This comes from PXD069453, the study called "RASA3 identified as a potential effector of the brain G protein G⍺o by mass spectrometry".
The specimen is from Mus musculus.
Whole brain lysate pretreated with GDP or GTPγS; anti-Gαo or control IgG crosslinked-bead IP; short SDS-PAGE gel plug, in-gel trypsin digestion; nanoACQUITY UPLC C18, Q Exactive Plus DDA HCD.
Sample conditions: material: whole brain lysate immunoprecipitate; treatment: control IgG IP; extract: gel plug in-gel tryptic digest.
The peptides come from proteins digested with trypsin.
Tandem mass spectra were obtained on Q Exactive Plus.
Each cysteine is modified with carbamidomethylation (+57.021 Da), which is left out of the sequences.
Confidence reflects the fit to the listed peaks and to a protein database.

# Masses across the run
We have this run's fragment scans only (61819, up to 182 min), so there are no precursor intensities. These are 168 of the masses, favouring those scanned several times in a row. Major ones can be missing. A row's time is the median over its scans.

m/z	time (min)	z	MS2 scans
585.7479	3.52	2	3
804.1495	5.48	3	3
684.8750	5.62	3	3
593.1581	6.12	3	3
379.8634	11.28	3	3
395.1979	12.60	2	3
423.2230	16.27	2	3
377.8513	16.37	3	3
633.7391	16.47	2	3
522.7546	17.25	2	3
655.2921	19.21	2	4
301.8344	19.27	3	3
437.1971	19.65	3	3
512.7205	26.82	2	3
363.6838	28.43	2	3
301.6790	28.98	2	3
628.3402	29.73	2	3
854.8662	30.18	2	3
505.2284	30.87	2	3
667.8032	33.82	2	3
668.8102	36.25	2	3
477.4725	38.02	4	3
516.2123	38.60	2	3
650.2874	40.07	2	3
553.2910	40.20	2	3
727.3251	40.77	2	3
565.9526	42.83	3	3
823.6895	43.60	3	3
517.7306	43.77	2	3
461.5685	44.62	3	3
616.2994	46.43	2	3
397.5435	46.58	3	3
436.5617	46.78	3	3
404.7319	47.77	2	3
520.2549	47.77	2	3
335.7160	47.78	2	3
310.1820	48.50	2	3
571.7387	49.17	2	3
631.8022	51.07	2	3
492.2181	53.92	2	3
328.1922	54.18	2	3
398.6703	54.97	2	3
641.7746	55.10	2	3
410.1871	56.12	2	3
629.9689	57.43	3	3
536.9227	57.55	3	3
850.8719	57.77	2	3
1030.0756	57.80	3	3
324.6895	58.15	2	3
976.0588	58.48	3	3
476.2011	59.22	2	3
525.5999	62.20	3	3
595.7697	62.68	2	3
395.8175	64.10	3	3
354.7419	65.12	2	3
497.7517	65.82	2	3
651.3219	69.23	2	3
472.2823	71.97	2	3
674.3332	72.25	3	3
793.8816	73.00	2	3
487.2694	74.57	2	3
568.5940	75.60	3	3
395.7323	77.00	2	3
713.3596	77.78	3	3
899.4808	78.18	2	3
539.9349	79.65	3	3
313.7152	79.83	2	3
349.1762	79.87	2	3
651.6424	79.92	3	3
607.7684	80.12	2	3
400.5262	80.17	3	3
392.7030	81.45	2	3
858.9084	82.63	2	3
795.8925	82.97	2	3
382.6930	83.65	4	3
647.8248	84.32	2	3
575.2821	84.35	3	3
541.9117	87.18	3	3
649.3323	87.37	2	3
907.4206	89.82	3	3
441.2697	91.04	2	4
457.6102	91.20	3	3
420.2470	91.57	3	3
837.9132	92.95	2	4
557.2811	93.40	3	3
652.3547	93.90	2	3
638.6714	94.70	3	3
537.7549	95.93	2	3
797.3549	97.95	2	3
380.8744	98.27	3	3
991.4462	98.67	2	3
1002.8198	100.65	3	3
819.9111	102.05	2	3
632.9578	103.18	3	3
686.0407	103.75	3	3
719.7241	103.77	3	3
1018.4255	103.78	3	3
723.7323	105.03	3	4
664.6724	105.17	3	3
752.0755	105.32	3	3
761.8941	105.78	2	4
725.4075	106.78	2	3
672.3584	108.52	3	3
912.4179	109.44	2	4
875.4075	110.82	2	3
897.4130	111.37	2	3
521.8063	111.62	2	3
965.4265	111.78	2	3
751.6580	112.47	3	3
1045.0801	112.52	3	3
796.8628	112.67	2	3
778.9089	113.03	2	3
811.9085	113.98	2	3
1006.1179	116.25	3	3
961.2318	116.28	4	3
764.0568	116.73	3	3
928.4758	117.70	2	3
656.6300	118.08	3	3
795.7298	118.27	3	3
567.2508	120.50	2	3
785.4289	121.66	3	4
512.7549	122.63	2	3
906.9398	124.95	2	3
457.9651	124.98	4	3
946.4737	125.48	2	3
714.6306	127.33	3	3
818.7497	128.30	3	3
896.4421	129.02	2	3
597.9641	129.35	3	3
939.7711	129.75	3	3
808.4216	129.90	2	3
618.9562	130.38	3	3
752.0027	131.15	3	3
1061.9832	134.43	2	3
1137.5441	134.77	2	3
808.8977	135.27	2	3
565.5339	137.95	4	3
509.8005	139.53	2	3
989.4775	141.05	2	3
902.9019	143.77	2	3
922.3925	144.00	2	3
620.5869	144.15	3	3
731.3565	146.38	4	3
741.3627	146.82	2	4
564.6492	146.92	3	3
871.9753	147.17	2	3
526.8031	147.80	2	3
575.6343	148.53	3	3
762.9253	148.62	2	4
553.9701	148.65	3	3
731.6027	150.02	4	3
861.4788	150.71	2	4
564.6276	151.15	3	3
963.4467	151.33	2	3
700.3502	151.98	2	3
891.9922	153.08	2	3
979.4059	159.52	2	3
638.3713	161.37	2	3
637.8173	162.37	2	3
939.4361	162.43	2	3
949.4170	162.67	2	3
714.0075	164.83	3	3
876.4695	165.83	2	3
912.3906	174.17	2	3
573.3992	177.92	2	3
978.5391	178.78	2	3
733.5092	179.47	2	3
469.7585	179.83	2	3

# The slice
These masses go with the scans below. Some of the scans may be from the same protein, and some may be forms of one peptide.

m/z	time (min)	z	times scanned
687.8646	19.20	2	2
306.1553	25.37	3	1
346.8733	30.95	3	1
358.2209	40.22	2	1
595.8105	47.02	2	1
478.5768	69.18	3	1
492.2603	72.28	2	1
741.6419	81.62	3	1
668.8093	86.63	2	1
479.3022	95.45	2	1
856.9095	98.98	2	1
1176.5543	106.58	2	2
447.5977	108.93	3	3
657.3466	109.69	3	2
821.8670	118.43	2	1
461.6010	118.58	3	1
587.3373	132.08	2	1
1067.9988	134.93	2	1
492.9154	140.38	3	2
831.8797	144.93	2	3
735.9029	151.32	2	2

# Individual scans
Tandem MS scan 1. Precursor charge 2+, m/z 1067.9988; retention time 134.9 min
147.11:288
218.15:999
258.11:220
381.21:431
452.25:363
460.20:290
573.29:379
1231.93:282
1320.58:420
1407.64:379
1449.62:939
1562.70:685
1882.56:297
Leading candidate: TTEQLIEAVNNGDFEAYAK + a sodium ion in place of a proton (+21.982 Da) (site open)
Conf.: very likely
From: Calcium/calmodulin-dependent protein kinase type II subunit beta (Camk2b, P28652)
Annotated peaks: 147.11 [y1 +K] | 218.15 [y2 +A] | 381.21 [y3 +Y] | 452.25 [y4 +A] | 1320.58 [y12] | 1449.62 [y13 +E] | 1562.70 [y14 +I] | 460.20 [b4] | 573.29 [b5 +L] | 1407.64 [b13] | 258.11 [internal-EQ]

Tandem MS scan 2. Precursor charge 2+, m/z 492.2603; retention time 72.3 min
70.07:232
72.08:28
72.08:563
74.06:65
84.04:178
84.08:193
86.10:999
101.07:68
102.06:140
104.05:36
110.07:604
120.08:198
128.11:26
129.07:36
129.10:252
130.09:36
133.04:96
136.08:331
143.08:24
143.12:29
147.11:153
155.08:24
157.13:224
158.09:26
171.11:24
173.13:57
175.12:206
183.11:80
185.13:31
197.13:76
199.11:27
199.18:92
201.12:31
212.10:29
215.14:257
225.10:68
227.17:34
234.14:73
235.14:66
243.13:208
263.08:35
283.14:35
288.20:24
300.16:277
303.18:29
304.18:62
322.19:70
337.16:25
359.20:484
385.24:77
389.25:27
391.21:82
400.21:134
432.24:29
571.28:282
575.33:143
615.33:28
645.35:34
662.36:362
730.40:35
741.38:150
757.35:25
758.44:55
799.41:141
Leading candidate: LEGLPDPSR
Conf.: toss-up
From: Nicolin-1 (Nicn1, Q9CQM0), if the peptide is right
Annotated peaks: 175.12 [y1 +R] | 359.20 [y3 +PS] | 571.28 [y5 +PD] | 741.38 [y7 +GL] | 243.13 [b2 +LE] | 300.16 [b3 +G] | 158.09 [y1-NH3] | 215.14 [a2] | 70.07 [P immonium] | 84.04 [E-H2O immonium] | 86.10 [L/I immonium] | 102.06 [E immonium]

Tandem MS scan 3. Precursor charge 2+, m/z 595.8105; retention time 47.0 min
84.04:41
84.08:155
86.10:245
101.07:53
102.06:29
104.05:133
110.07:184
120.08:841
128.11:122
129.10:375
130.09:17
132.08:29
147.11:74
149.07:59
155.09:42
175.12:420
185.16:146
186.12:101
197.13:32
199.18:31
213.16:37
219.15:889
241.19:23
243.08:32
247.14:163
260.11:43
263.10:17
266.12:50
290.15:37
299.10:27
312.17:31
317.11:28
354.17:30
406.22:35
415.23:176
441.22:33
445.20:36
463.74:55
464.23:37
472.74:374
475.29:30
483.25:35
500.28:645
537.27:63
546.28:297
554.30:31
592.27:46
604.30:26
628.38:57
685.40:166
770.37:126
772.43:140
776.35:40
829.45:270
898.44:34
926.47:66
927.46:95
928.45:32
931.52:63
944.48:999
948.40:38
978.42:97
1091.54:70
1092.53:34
Leading candidate: VFN[+0.9840]GSGKPIDR
Conf.: near certain
From: V-type proton ATPase subunit B, brain isoform (Atp6v1b2, P62814)
Annotated peaks: 175.12 [y1 +R] | 290.15 [y2 +D] | 500.28 [y4 +PI] | 628.38 [y5 +K] | 685.40 [y6 +G] | 772.43 [y7 +S] | 829.45 [y8 +G] | 415.23 [y8++] | 944.48 [y9 +N[+0.9840]] | 472.74 [y9++] | 1091.54 [y10 +F] | 546.28 [y10++] | 247.14 [b2 +VF] | 483.25 [y4-NH3] | 406.22 [y8-H2O++] | 926.47 [y9-H2O] | 927.46 [y9-NH3] | 463.74 [y9-H2O++] | 464.23 [y9-NH3++] | 537.27 [y10-H2O++] | 219.15 [a2] | 186.12 [internal-GK] | 263.10 [internal-FN[+0.9840]] | 317.11 [internal-N[+0.9840]GSG] | 84.08 [K-NH3 immonium] | 86.10 [L/I immonium] | 120.08 [F immonium]

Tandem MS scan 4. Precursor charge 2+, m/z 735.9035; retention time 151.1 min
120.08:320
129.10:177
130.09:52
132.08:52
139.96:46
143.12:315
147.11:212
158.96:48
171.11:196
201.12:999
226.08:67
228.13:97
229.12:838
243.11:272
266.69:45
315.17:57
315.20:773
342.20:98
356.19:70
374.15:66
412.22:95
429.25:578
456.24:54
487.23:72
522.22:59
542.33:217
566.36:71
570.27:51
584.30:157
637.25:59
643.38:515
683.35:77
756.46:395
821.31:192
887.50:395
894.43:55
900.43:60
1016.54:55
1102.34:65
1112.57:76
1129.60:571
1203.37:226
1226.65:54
Leading candidate: N[+0.9840]LINQMLTINPAK
Conf.: near certain
From: Calcium/calmodulin-dependent protein kinase type II subunit beta (Camk2b, P28652) (or a close relative)
Annotated peaks: 147.11 [y1 +K] | 315.20 [y3 +PA] | 429.25 [y4 +N] | 542.33 [y5 +I] | 643.38 [y6 +T] | 756.46 [y7 +L] | 887.50 [y8 +M] | 1129.60 [y10 +NQ] | 229.12 [b2 +N[+0.9840]L] | 342.20 [b3 +I] | 456.24 [b4 +N] | 584.30 [b5 +Q] | 129.10 [y1-H2O] | 130.09 [y1-NH3] | 412.22 [y4-NH3] | 1112.57 [y10-NH3] | 201.12 [a2] | 228.13 [internal-IN] | 243.11 [internal-NQ] | 356.19 [internal-INQ] | 374.15 [internal-NQM] | 487.23 [internal-INQM]

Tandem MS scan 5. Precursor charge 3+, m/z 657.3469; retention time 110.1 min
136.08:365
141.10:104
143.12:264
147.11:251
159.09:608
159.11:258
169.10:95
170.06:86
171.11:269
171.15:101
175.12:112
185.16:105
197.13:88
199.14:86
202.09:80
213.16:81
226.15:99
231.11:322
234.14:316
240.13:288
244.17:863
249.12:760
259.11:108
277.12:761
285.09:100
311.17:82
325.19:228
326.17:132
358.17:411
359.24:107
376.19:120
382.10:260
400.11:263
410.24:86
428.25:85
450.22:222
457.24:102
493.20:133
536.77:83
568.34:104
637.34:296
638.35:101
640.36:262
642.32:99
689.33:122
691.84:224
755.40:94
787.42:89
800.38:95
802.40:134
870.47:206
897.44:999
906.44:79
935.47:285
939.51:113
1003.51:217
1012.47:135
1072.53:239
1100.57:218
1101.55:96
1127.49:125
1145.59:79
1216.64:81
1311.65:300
Leading candidate: EFVVIAPAAHSDAVLSESK
Conf.: near certain
From: Rab3 GTPase-activating protein catalytic subunit (Rab3gap1, Q80UJ7)
Annotated peaks: 147.11 [y1 +K] | 234.14 [y2 +S] | 450.22 [y4 +SE] | 935.47 [y9] | 1072.53 [y10 +H] | 536.77 [y10++] | 1311.65 [y13 +PAA] | 691.84 [y14++ +A] | 277.12 [b2 +EF] | 376.19 [b3 +V] | 259.11 [b2-H2O] | 358.17 [b3-H2O] | 457.24 [b4-H2O] | 249.12 [a2] | 240.13 [internal-APA] | 311.17 [internal-APAA]

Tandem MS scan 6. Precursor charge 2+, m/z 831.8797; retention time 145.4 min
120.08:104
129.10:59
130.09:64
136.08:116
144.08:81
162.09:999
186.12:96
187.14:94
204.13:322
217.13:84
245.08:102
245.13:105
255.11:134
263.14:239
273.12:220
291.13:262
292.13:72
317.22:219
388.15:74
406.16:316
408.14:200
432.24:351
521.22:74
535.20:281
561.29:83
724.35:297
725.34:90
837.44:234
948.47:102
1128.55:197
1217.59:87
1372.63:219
Leading candidate: [+42.0106]-FTDEYQLYEDIGK
Conf.: very likely
From: Calcium/calmodulin-dependent protein kinase type II subunit beta (Camk2b, P28652)
Annotated peaks: 204.13 [y2 +GK] | 317.22 [y3 +I] | 432.24 [y4 +D] | 561.29 [y5 +E] | 724.35 [y6 +Y] | 837.44 [y7 +L] | 1128.55 [y9 +YQ] | 1372.63 [y11 +DE] | 291.13 [b2 +[+42.0106]-FT] | 406.16 [b3 +D] | 535.20 [b4 +E] | 129.10 [y1-H2O] | 130.09 [y1-NH3] | 186.12 [y2-H2O] | 948.47 [y8-NH3] | 273.12 [b2-H2O] | 388.15 [b3-H2O] | 162.09 [a1] | 263.14 [a2] | 245.08 [internal-DE] | 292.13 [internal-YQ] | 408.14 [internal-DEY] | 521.22 [internal-LYED] | 120.08 [F immonium] | 136.08 [Y immonium]

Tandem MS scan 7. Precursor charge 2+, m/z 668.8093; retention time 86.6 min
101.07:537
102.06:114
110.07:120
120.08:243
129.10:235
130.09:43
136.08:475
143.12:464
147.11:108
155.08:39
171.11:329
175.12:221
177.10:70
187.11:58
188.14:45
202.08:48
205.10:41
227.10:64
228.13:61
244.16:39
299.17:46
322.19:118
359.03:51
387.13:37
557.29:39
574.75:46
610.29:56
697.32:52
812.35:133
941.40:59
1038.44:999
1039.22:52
Leading candidate: GLQPECCAVFR
Conf.: near certain
From: RAF proto-oncogene serine/threonine-protein kinase (Raf1, Q99N57)
Annotated peaks: 175.12 [y1 +R] | 322.19 [y2 +F] | 812.35 [y6] | 941.40 [y7 +E] | 1038.44 [y8 +P] | 171.11 [b2 +GL] | 299.17 [b3 +Q] | 574.75 [y9-H2O++] | 143.12 [a2] | 227.10 [internal-PE] | 387.13 [internal-PEC] | 101.07 [Q immonium] | 102.06 [E immonium] | 120.08 [F immonium]

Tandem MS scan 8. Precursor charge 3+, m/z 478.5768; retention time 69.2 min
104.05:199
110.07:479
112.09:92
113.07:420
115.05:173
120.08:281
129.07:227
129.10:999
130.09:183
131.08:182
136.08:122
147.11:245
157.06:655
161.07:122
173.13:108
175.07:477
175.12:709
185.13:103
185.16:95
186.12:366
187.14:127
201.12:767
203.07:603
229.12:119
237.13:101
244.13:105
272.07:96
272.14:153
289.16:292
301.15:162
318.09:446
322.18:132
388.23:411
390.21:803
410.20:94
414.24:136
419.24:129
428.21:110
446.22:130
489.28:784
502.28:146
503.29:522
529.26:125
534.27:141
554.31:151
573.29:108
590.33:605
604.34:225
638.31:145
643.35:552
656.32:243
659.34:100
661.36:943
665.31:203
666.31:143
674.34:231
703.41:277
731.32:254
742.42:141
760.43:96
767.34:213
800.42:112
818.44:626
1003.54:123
Leading candidate: SDDLGKDLTTVNR
Conf.: near certain
From: Spectrin beta chain, erythrocytic (Sptb, P15508)
Annotated peaks: 175.12 [y1 +R] | 289.16 [y2 +N] | 388.23 [y3 +V] | 489.28 [y4 +T] | 590.33 [y5 +T] | 703.41 [y6 +L] | 818.44 [y7 +D] | 1003.54 [y9 +GK] | 502.28 [y9++] | 203.07 [b2 +SD] | 318.09 [b3 +D] | 731.32 [b7] | 573.29 [b11++] | 272.14 [y2-NH3] | 800.42 [y7-H2O] | 175.07 [a2] | 301.15 [internal-GKD] | 414.24 [internal-DLGK] | 112.09 [R-NH3 immonium]
Likely also present: DIKDTTVGTLSQR, 3+, precursor 478.59. Ions: 229.12 [b2] | 390.21 [y3] | 503.29 [y4] | 604.34 [y5] | 661.36 [y6] | 674.34 [b6] | 760.43 [y7]

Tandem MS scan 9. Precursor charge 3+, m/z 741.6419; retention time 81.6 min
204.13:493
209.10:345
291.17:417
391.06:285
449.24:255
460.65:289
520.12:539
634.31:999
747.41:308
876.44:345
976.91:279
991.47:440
Leading candidate: unknown

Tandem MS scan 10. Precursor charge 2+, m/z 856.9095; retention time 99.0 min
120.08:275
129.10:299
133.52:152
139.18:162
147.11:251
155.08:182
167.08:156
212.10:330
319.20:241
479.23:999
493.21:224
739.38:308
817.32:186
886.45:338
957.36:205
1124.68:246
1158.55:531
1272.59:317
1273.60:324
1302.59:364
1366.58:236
Leading candidate: not identified

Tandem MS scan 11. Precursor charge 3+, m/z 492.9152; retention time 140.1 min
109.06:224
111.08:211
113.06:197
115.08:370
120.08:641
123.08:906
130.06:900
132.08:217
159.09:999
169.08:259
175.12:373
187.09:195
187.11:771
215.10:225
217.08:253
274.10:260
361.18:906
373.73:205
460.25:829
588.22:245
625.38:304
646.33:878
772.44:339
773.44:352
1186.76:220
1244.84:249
Leading candidate: none found

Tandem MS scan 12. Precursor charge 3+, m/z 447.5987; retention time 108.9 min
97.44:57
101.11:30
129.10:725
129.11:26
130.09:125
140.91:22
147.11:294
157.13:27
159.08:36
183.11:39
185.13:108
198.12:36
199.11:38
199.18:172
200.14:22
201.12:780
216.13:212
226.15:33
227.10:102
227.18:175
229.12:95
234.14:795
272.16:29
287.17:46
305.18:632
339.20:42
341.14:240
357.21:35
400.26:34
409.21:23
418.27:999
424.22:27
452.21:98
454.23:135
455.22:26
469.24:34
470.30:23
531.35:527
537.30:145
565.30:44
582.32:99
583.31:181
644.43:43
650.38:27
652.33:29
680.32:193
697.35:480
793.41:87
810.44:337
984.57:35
Leading candidate: DLKPENLLLASK
Conf.: near certain
From: Calcium/calmodulin-dependent protein kinase type II subunit beta (Camk2b, P28652) (or a close relative)
Annotated peaks: 147.11 [y1 +K] | 234.14 [y2 +S] | 305.18 [y3 +A] | 418.27 [y4 +L] | 531.35 [y5 +L] | 644.43 [y6 +L] | 984.57 [y9 +PEN] | 229.12 [b2 +DL] | 357.21 [b3 +K] | 583.31 [b5 +PE] | 697.35 [b6 +N] | 810.44 [b7 +L] | 129.10 [y1-H2O] | 130.09 [y1-NH3] | 216.13 [y2-H2O] | 287.17 [y3-H2O] | 400.26 [y4-H2O] | 339.20 [b3-H2O] | 565.30 [b5-H2O] | 680.32 [b6-NH3] | 793.41 [b7-NH3] | 201.12 [a2] | 157.13 [internal-LA-CO] | 159.08 [internal-AS] | 185.13 [internal-LA] | 199.11 [internal-PE-CO] | 199.18 [internal-LL-CO] | 226.15 [internal-KP] | 227.10 [internal-PE] | 227.18 [internal-LL] | 272.16 [internal-LAS] | 341.14 [internal-PEN] | 101.11 [K immonium]

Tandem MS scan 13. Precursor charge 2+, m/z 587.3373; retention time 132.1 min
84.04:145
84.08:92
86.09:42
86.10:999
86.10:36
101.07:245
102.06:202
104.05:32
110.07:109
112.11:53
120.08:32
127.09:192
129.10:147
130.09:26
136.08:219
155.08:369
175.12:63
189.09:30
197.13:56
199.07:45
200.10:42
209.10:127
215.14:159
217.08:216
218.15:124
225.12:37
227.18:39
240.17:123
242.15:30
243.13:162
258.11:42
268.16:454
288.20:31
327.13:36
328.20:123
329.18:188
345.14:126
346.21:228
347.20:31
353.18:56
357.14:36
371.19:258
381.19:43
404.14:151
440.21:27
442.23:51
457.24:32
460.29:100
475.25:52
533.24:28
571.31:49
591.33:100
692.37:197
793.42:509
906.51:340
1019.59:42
Leading candidate: [+26.0157]-GAILTTMLATR
Conf.: very likely
From: Calcium/calmodulin-dependent protein kinase type II subunit beta (Camk2b, P28652) (or a close relative)
Annotated peaks: 175.12 [y1 +R] | 347.20 [y3 +AT] | 460.29 [y4 +L] | 591.33 [y5 +M] | 692.37 [y6 +T] | 793.42 [y7 +T] | 906.51 [y8 +L] | 1019.59 [y9 +I] | 84.04 [b1 +[+26.0157]-G] | 155.08 [b2 +A] | 268.16 [b3 +I] | 127.09 [a2] | 240.17 [a3] | 197.13 [internal-LT-H2O] | 215.14 [internal-LT] | 227.18 [internal-IL] | 86.10 [L/I immonium] | 104.05 [M immonium]

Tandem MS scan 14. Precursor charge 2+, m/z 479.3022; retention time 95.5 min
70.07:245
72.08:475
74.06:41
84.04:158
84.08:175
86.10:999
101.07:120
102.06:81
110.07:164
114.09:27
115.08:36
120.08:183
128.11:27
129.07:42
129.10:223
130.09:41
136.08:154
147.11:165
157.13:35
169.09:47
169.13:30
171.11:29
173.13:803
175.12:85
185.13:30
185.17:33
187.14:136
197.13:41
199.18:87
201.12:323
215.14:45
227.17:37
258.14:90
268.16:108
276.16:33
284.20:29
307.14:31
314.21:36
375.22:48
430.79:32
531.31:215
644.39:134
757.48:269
Leading candidate: TVLLGVVEK
Conf.: near certain
From: UPF0606 protein KIAA1549 (Kiaa1549, Q68FD9)
Annotated peaks: 147.11 [y1 +K] | 276.16 [y2 +E] | 375.22 [y3 +V] | 531.31 [y5 +GV] | 644.39 [y6 +L] | 757.48 [y7 +L] | 201.12 [b2 +TV] | 314.21 [b3 +L] | 129.10 [y1-H2O] | 130.09 [y1-NH3] | 258.14 [y2-H2O] | 74.06 [a1] | 173.13 [a2] | 171.11 [internal-LG] | 199.18 [internal-LL-CO] | 227.17 [internal-LL] | 284.20 [internal-LLG] | 72.08 [V immonium] | 84.04 [E-H2O immonium] | 84.08 [K-NH3 immonium] | 86.10 [L/I immonium] | 102.06 [E immonium]

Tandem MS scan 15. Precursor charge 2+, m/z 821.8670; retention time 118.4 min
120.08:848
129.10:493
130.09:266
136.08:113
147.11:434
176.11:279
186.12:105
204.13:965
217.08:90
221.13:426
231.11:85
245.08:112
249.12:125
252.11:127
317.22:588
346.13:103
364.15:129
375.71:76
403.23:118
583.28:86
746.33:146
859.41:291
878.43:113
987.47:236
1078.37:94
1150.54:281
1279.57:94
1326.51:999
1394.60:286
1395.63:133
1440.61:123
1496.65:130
Leading candidate: FTDEYQLYEDIGK with a sodium ion in place of a proton (+21.982 Da); the site is not settled
Conf.: very likely
From: Calcium/calmodulin-dependent protein kinase type II subunit beta (Camk2b, P28652)
Annotated peaks: 147.11 [y1 +K] | 204.13 [y2 +G] | 317.22 [y3 +I] | 583.28 [y5 +E[+21.9819]D] | 746.33 [y6 +Y] | 859.41 [y7 +L] | 987.47 [y8 +Q] | 1150.54 [y9 +Y] | 1279.57 [y10 +E] | 1394.60 [y11 +D] | 249.12 [b2 +FT] | 364.15 [b3 +D] | 1326.51 [b10] | 129.10 [y1-H2O] | 130.09 [y1-NH3] | 186.12 [y2-H2O] | 231.11 [b2-H2O] | 221.13 [a2] | 217.08 [internal-TD] | 245.08 [internal-DE] | 120.08 [F immonium] | 136.08 [Y immonium]

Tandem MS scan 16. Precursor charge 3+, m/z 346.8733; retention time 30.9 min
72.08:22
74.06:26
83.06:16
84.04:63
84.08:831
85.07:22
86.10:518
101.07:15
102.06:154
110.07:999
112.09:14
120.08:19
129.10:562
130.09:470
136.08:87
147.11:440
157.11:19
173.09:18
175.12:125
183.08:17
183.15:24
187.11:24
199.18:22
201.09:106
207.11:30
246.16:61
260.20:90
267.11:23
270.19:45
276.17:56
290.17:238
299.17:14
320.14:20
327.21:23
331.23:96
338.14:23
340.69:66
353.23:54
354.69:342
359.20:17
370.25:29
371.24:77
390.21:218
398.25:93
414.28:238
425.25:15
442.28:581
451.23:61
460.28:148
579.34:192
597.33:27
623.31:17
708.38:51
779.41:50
Leading candidate: RITAHEALK
Conf.: near certain
From: Calcium/calmodulin-dependent protein kinase type II subunit beta (Camk2b, P28652)
Annotated peaks: 147.11 [y1 +K] | 74.06 [y1++] | 260.20 [y2 +L] | 331.23 [y3 +A] | 460.28 [y4 +E] | 597.33 [y5 +H] | 299.17 [y5++] | 270.19 [b2 +RI] | 371.24 [b3 +T] | 442.28 [b4 +A] | 579.34 [b5 +H] | 290.17 [b5++] | 708.38 [b6 +E] | 354.69 [b6++] | 779.41 [b7 +A] | 390.21 [b7++] | 129.10 [y1-H2O] | 130.09 [y1-NH3] | 353.23 [b3-H2O] | 425.25 [b4-NH3] | 414.28 [a4] | 173.09 [internal-TA] | 183.08 [internal-EA-H2O] | 201.09 [internal-EA] | 267.11 [internal-HE] | 320.14 [internal-AHE-H2O] | 338.14 [internal-AHE] | 451.23 [internal-HEAL] | 84.04 [E-H2O immonium] | 84.08 [K-NH3 immonium] | 86.10 [L/I immonium] | 102.06 [E immonium] | 110.07 [H immonium] | 112.09 [R-NH3 immonium]

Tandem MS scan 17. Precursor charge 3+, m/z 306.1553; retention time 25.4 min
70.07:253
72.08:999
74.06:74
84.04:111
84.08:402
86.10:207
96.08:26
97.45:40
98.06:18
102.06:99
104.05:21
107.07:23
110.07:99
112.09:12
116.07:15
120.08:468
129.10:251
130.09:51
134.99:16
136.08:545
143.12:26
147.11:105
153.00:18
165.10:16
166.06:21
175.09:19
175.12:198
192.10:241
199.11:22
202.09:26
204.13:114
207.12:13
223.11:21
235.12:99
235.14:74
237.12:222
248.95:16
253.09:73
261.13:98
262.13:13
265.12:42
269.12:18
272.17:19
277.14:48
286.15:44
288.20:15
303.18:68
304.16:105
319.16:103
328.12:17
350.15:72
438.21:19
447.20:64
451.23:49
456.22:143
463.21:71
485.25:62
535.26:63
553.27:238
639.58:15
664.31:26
Leading candidate: VYTPHDGK
Conf.: near certain
From: Spectrin beta chain, erythrocytic (Sptb, P15508)
Annotated peaks: 147.11 [y1 +K] | 74.06 [y1++] | 204.13 [y2 +G] | 319.16 [y3 +D] | 456.22 [y4 +H] | 553.27 [y5 +P] | 277.14 [y5++] | 129.10 [y1-H2O] | 130.09 [y1-NH3] | 438.21 [y4-H2O] | 535.26 [y5-H2O] | 235.14 [a2] | 199.11 [internal-TP] | 207.12 [internal-PH-CO] | 235.12 [internal-PH] | 237.12 [internal-YT-CO] | 253.09 [internal-HD] | 265.12 [internal-YT] | 350.15 [internal-PHD] | 70.07 [P immonium] | 72.08 [V immonium] | 84.08 [K-NH3 immonium] | 110.07 [H immonium] | 136.08 [Y immonium]

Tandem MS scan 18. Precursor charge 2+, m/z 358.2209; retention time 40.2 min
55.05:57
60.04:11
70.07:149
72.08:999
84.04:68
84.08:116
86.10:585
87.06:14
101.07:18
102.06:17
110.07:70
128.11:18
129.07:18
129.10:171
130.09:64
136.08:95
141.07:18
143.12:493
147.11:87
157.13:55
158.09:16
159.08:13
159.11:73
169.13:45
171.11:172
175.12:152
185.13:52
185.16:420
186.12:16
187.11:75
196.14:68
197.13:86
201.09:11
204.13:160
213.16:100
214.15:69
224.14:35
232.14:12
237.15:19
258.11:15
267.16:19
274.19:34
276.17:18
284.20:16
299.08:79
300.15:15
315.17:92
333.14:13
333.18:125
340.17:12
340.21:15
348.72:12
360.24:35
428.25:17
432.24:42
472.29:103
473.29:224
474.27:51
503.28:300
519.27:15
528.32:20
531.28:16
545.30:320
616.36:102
Leading candidate: VLAVEGK
Conf.: near certain
From: Spectrin beta chain, erythrocytic (Sptb, P15508)
Annotated peaks: 147.11 [y1 +K] | 204.13 [y2 +G] | 333.18 [y3 +E] | 432.24 [y4 +V] | 503.28 [y5 +A] | 616.36 [y6 +L] | 213.16 [b2 +VL] | 284.20 [b3 +A] | 129.10 [y1-H2O] | 130.09 [y1-NH3] | 186.12 [y2-H2O] | 187.11 [y2-NH3] | 315.17 [y3-H2O] | 185.16 [a2] | 143.12 [internal-AV-CO] | 157.13 [internal-LA-CO] | 171.11 [internal-AV] | 185.13 [internal-LA] | 300.15 [internal-AVE] | 72.08 [V immonium] | 84.04 [E-H2O immonium] | 84.08 [K-NH3 immonium] | 86.10 [L/I immonium] | 102.06 [E immonium]

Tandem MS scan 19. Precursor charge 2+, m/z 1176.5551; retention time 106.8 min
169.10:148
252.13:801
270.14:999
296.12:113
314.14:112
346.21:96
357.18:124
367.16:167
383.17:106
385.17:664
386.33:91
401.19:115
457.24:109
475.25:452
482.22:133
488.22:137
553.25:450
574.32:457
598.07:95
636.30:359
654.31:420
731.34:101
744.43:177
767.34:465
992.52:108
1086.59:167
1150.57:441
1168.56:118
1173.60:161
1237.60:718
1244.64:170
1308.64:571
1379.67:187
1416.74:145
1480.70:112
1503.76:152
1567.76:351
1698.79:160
Leading candidate: [-17.0265]-QTTAPATMSTAASGTTM[+15.9949]GLVEQAK
Conf.: near certain
From: Calcium/calmodulin-dependent protein kinase type II subunit beta (Camk2b, P28652)
Annotated peaks: 346.21 [y3 +QAK] | 475.25 [y4 +E] | 574.32 [y5 +V] | 744.43 [y7 +GL] | 992.52 [y9 +TM[+15.9949]] | 1150.57 [y11 +GT] | 1237.60 [y12 +S] | 1308.64 [y13 +A] | 1379.67 [y14 +A] | 1480.70 [y15 +T] | 1567.76 [y16 +S] | 1698.79 [y17 +M] | 314.14 [b3 +[-17.0265]-QTT] | 385.17 [b4 +A] | 482.22 [b5 +P] | 553.25 [b6 +A] | 654.31 [b7 +T] | 457.24 [y4-H2O] | 1244.64 [y13-CH4SO] | 1503.76 [y16-CH4SO] | 296.12 [b3-H2O] | 367.16 [b4-H2O] | 636.30 [b7-H2O] | 767.34 [b8-H2O] | 357.18 [a4] | 169.10 [internal-AP] | 252.13 [internal-TAP-H2O] | 270.14 [internal-TAP] | 401.19 [internal-PATM] | 488.22 [internal-PATMS]

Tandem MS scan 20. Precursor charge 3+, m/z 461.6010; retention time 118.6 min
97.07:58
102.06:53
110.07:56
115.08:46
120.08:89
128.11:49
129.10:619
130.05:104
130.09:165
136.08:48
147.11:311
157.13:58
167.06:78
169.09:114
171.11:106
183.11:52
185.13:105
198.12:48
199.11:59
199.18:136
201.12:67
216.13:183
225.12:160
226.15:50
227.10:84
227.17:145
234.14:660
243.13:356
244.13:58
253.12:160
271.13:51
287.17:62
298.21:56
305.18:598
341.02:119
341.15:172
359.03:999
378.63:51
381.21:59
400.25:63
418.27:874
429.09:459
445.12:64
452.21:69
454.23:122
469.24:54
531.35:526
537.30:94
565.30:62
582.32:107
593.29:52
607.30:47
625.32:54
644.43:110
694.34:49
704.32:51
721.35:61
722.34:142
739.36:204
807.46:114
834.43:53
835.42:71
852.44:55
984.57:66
Compared with scan 12, this peptide measures about 42.01 Da heavier. The peaks in common include that scan's y1, y2, y3, y4, y5, y6 and y9. Moved by the same mass: scan 12's b2 to 271.13, b5 to 625.32, b6 to 739.36, b7 to 852.44.
Leading candidate: [+42.0106]-DLKPENLLLASK
Conf.: likely
From: Calcium/calmodulin-dependent protein kinase type II subunit beta (Camk2b, P28652) (or a close relative), if the peptide is right
Annotated peaks: 147.11 [y1 +K] | 234.14 [y2 +S] | 305.18 [y3 +A] | 418.27 [y4 +L] | 531.35 [y5 +L] | 644.43 [y6 +L] | 984.57 [y9 +PEN] | 271.13 [b2 +[+42.0106]-DL] | 625.32 [b5 +KPE] | 739.36 [b6 +N] | 852.44 [b7 +L] | 129.10 [y1-H2O] | 130.09 [y1-NH3] | 216.13 [y2-H2O] | 287.17 [y3-H2O] | 400.25 [y4-H2O] | 201.12 [y4-NH3++] | 253.12 [b2-H2O] | 381.21 [b3-H2O] | 607.30 [b5-H2O] | 721.35 [b6-H2O] | 722.34 [b6-NH3] | 834.43 [b7-H2O] | 835.42 [b7-NH3] | 130.05 [a1] | 243.13 [a2] | 157.13 [internal-LA-CO] | 185.13 [internal-LA] | 199.11 [internal-PE-CO] | 199.18 [internal-LL-CO] | 226.15 [internal-KP] | 227.10 [internal-PE] | 227.17 [internal-LL] | 298.21 [internal-LLA] | 341.15 [internal-PEN] | 454.23 [internal-PENL] | 469.24 [internal-KPEN] | 102.06 [E immonium]

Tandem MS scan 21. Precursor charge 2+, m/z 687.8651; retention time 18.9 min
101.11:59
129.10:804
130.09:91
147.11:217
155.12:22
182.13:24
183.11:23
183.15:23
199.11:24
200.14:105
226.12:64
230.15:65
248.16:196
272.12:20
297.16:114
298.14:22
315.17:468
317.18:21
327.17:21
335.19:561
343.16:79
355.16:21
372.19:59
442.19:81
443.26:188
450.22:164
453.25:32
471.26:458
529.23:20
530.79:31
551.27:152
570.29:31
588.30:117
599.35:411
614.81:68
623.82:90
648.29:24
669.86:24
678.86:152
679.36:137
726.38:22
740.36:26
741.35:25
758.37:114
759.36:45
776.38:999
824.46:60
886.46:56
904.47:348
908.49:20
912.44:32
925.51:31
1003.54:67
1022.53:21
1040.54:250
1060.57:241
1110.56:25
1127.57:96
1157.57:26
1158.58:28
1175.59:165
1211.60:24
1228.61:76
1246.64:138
Leading candidate: KADGVKPQTN[+0.9840]STK
Conf.: near certain
From: Calcium/calmodulin-dependent protein kinase type II subunit beta (Camk2b, P28652)
Annotated peaks: 147.11 [y1 +K] | 248.16 [y2 +T] | 335.19 [y3 +S] | 450.22 [y4 +N[+0.9840]] | 551.27 [y5 +T] | 776.38 [y7 +PQ] | 904.47 [y8 +K] | 1003.54 [y9 +V] | 1060.57 [y10 +G] | 530.79 [y10++] | 1175.59 [y11 +D] | 588.30 [y11++] | 1246.64 [y12 +A] | 623.82 [y12++] | 200.14 [b2 +KA] | 315.17 [b3 +D] | 372.19 [b4 +G] | 471.26 [b5 +V] | 599.35 [b6 +K] | 824.46 [b8 +PQ] | 925.51 [b9 +T] | 1040.54 [b10 +N[+0.9840]] | 1127.57 [b11 +S] | 1228.61 [b12 +T] | 614.81 [b12++] | 129.10 [y1-H2O] | 130.09 [y1-NH3] | 230.15 [y2-H2O] | 317.18 [y3-H2O] | 758.37 [y7-H2O] | 759.36 [y7-NH3] | 886.46 [y8-H2O] | 1158.58 [y11-NH3] | 182.13 [b2-H2O] | 183.11 [b2-NH3] | 297.16 [b3-H2O] | 298.14 [b3-NH3] | 355.16 [b4-NH3] | 453.25 [b5-H2O] | 908.49 [b9-NH3] | 1022.53 [b10-H2O] | 1211.60 [b12-NH3] | 101.11 [a1] | 443.26 [a5] | 678.86 [parent-H2O++] | 679.36 [parent-NH3++] | 226.12 [internal-PQ] | 272.12 [internal-DGV] | 327.17 [internal-PQT] | 343.16 [internal-ADGV] | 442.19 [internal-PQTN[+0.9840]] | 529.23 [internal-PQTN[+0.9840]S]

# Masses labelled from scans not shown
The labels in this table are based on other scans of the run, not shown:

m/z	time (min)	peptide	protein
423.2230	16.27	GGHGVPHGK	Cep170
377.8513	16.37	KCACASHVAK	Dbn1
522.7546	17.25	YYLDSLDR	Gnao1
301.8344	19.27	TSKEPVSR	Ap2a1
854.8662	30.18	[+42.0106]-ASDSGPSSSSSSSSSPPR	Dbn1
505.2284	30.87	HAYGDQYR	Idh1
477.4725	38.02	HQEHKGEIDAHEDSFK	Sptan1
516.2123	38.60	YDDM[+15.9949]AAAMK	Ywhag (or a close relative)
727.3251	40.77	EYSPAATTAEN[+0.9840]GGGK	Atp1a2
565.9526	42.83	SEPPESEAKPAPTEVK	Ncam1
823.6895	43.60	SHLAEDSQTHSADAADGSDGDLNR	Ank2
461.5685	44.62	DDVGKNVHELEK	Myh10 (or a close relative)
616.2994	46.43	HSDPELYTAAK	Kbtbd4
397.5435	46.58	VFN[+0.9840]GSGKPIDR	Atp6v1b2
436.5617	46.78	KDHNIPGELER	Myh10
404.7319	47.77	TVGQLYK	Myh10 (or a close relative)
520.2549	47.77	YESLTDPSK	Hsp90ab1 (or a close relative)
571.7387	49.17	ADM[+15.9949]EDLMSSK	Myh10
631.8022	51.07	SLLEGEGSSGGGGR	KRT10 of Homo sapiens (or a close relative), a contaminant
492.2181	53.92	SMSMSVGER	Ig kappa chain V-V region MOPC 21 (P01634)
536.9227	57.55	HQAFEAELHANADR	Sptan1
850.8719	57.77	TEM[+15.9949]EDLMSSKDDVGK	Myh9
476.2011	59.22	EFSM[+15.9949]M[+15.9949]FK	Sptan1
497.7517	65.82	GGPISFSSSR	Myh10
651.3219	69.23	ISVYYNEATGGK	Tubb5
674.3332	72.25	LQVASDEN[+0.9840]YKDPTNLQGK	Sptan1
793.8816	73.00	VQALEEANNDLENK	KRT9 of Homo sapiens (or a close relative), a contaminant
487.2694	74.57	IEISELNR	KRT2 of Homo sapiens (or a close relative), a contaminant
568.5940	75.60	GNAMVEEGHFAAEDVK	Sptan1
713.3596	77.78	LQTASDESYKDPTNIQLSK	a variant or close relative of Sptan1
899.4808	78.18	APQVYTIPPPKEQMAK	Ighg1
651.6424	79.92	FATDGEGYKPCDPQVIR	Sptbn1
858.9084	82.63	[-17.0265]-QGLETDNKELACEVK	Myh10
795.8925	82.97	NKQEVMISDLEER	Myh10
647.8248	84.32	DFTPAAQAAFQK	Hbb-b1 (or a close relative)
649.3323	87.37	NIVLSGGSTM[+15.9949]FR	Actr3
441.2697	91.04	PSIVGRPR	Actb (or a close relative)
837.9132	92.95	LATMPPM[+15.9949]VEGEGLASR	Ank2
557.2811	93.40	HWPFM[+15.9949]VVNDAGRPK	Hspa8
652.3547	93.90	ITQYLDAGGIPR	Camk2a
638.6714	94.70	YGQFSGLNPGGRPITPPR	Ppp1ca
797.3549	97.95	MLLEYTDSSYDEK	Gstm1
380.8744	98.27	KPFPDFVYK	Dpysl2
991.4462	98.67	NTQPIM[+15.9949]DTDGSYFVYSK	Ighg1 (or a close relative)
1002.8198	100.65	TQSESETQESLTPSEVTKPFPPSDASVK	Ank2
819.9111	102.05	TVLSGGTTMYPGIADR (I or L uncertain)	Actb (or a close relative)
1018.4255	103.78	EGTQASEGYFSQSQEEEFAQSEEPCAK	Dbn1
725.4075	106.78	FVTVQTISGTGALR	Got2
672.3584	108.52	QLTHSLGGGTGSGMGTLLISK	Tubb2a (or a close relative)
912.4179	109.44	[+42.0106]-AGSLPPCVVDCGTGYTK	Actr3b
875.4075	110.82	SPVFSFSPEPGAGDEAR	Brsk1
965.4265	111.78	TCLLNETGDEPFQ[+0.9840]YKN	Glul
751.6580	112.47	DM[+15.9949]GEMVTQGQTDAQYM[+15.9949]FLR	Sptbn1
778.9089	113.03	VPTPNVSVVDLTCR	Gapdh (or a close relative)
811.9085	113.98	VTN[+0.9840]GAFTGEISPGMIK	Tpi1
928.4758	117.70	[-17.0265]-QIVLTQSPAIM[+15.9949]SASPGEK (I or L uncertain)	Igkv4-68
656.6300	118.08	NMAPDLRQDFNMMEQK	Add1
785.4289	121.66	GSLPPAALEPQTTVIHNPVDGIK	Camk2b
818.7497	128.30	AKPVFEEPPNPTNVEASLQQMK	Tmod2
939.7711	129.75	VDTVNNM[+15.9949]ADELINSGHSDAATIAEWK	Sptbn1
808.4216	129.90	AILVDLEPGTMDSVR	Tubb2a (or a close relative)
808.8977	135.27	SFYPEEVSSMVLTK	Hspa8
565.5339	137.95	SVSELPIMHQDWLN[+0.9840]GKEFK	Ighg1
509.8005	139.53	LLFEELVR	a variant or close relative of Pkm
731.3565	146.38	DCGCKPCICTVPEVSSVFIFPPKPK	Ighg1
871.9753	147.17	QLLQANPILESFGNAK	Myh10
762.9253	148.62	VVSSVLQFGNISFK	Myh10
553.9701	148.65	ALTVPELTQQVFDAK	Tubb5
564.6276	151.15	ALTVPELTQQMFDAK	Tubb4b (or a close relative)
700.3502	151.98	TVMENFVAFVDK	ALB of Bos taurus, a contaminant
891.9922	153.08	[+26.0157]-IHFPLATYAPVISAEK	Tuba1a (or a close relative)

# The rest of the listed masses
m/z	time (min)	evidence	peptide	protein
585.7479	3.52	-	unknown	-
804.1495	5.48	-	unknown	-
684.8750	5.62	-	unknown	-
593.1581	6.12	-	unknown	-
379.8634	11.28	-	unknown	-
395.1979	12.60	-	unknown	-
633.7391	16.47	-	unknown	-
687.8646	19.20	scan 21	KADGVKPQTN[+0.9840]STK	Camk2b
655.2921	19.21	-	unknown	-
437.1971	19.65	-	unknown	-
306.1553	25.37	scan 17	VYTPHDGK	Sptb
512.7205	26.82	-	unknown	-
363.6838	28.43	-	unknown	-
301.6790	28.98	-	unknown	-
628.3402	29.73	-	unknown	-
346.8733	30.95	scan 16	RITAHEALK	Camk2b
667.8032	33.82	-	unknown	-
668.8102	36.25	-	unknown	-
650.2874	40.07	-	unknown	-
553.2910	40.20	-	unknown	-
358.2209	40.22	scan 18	VLAVEGK	Sptb
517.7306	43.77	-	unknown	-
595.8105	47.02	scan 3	VFN[+0.9840]GSGKPIDR	Atp6v1b2
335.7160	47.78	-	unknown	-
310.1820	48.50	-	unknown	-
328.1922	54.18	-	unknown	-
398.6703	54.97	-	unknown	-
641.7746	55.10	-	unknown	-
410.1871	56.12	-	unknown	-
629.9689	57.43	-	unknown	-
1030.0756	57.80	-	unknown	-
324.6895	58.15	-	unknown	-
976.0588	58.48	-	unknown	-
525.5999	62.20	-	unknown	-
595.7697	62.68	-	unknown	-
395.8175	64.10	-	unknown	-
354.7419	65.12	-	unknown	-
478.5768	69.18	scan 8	SDDLGKDLTTVNR	Sptb
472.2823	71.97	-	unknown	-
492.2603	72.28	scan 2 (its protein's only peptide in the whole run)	LEGLPDPSR (only a guess)	Nicn1, if the peptide is right (rests on one peptide)
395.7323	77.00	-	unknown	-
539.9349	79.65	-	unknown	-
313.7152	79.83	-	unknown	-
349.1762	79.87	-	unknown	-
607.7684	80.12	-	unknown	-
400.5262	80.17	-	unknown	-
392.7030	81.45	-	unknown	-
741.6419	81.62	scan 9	unknown	-
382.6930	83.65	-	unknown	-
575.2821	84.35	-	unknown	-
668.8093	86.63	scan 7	GLQPECCAVFR	Raf1
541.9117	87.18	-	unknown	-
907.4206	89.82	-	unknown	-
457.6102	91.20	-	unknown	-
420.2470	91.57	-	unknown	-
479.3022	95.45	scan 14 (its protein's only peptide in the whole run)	TVLLGVVEK	Kiaa1549 (rests on one peptide)
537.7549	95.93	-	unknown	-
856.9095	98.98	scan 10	unknown	-
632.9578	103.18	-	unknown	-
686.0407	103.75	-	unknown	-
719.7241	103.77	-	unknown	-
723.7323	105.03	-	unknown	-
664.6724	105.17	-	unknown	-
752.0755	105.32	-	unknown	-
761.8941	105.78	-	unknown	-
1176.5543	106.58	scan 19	[-17.0265]-QTTAPATMSTAASGTTM[+15.9949]GLVEQAK	Camk2b
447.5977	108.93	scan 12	DLKPENLLLASK	Camk2b (or a close relative)
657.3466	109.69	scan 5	EFVVIAPAAHSDAVLSESK	Rab3gap1
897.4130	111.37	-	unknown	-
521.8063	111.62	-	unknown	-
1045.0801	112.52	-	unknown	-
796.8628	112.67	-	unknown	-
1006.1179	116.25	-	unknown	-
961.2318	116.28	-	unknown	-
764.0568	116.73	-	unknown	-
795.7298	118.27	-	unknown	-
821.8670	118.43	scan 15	FTDEYQLYEDIGK + a sodium ion in place of a proton (+21.982 Da) (site open)	Camk2b
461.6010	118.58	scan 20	[+42.0106]-DLKPENLLLASK (uncertain)	Camk2b (or a close relative), if the peptide is right
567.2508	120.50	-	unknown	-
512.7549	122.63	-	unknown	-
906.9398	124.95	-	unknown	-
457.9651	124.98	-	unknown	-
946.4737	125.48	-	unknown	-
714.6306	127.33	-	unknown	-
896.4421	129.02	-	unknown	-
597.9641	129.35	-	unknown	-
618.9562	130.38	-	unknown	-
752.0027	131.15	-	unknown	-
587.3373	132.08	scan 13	[+26.0157]-GAILTTMLATR	Camk2b (or a close relative)
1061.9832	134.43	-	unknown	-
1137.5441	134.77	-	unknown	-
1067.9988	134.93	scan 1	TTEQLIEAVNNGDFEAYAK, carrying a sodium ion in place of a proton (+21.982 Da) at an undetermined site	Camk2b
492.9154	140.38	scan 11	unknown	-
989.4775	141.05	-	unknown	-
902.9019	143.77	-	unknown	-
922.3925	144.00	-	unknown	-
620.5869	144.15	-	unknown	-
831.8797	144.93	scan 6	[+42.0106]-FTDEYQLYEDIGK	Camk2b
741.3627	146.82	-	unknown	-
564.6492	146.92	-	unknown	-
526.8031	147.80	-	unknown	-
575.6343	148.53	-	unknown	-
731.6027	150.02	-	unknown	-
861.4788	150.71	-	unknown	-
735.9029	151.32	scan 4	N[+0.9840]LINQMLTINPAK	Camk2b (or a close relative)
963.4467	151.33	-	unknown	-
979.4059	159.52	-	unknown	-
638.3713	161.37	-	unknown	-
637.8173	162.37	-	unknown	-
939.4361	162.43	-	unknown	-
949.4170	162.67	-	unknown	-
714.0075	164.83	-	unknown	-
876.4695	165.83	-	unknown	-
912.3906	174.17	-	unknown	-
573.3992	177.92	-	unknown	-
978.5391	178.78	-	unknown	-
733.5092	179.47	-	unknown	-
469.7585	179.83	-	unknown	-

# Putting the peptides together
- Scans 1, 4, 6, 12, 13, 15, 16, 19 and 21: 8 peptides of Calcium/calmodulin-dependent protein kinase type II subunit beta (Camk2b, P28652). These scans cover residues 10-22, 136-147, 247-268, 302-312, 319-342, 348-360 and 417-435 of its 542 residues. 3 of the peptides could also come from a close relative. Scan 20 may belong here too.
- Scans 8, 17 and 18: 3 peptides of Spectrin beta chain, erythrocytic (Sptb, P15508). These scans cover residues 282-288, 380-387 and 1396-1408 of its 2128 residues.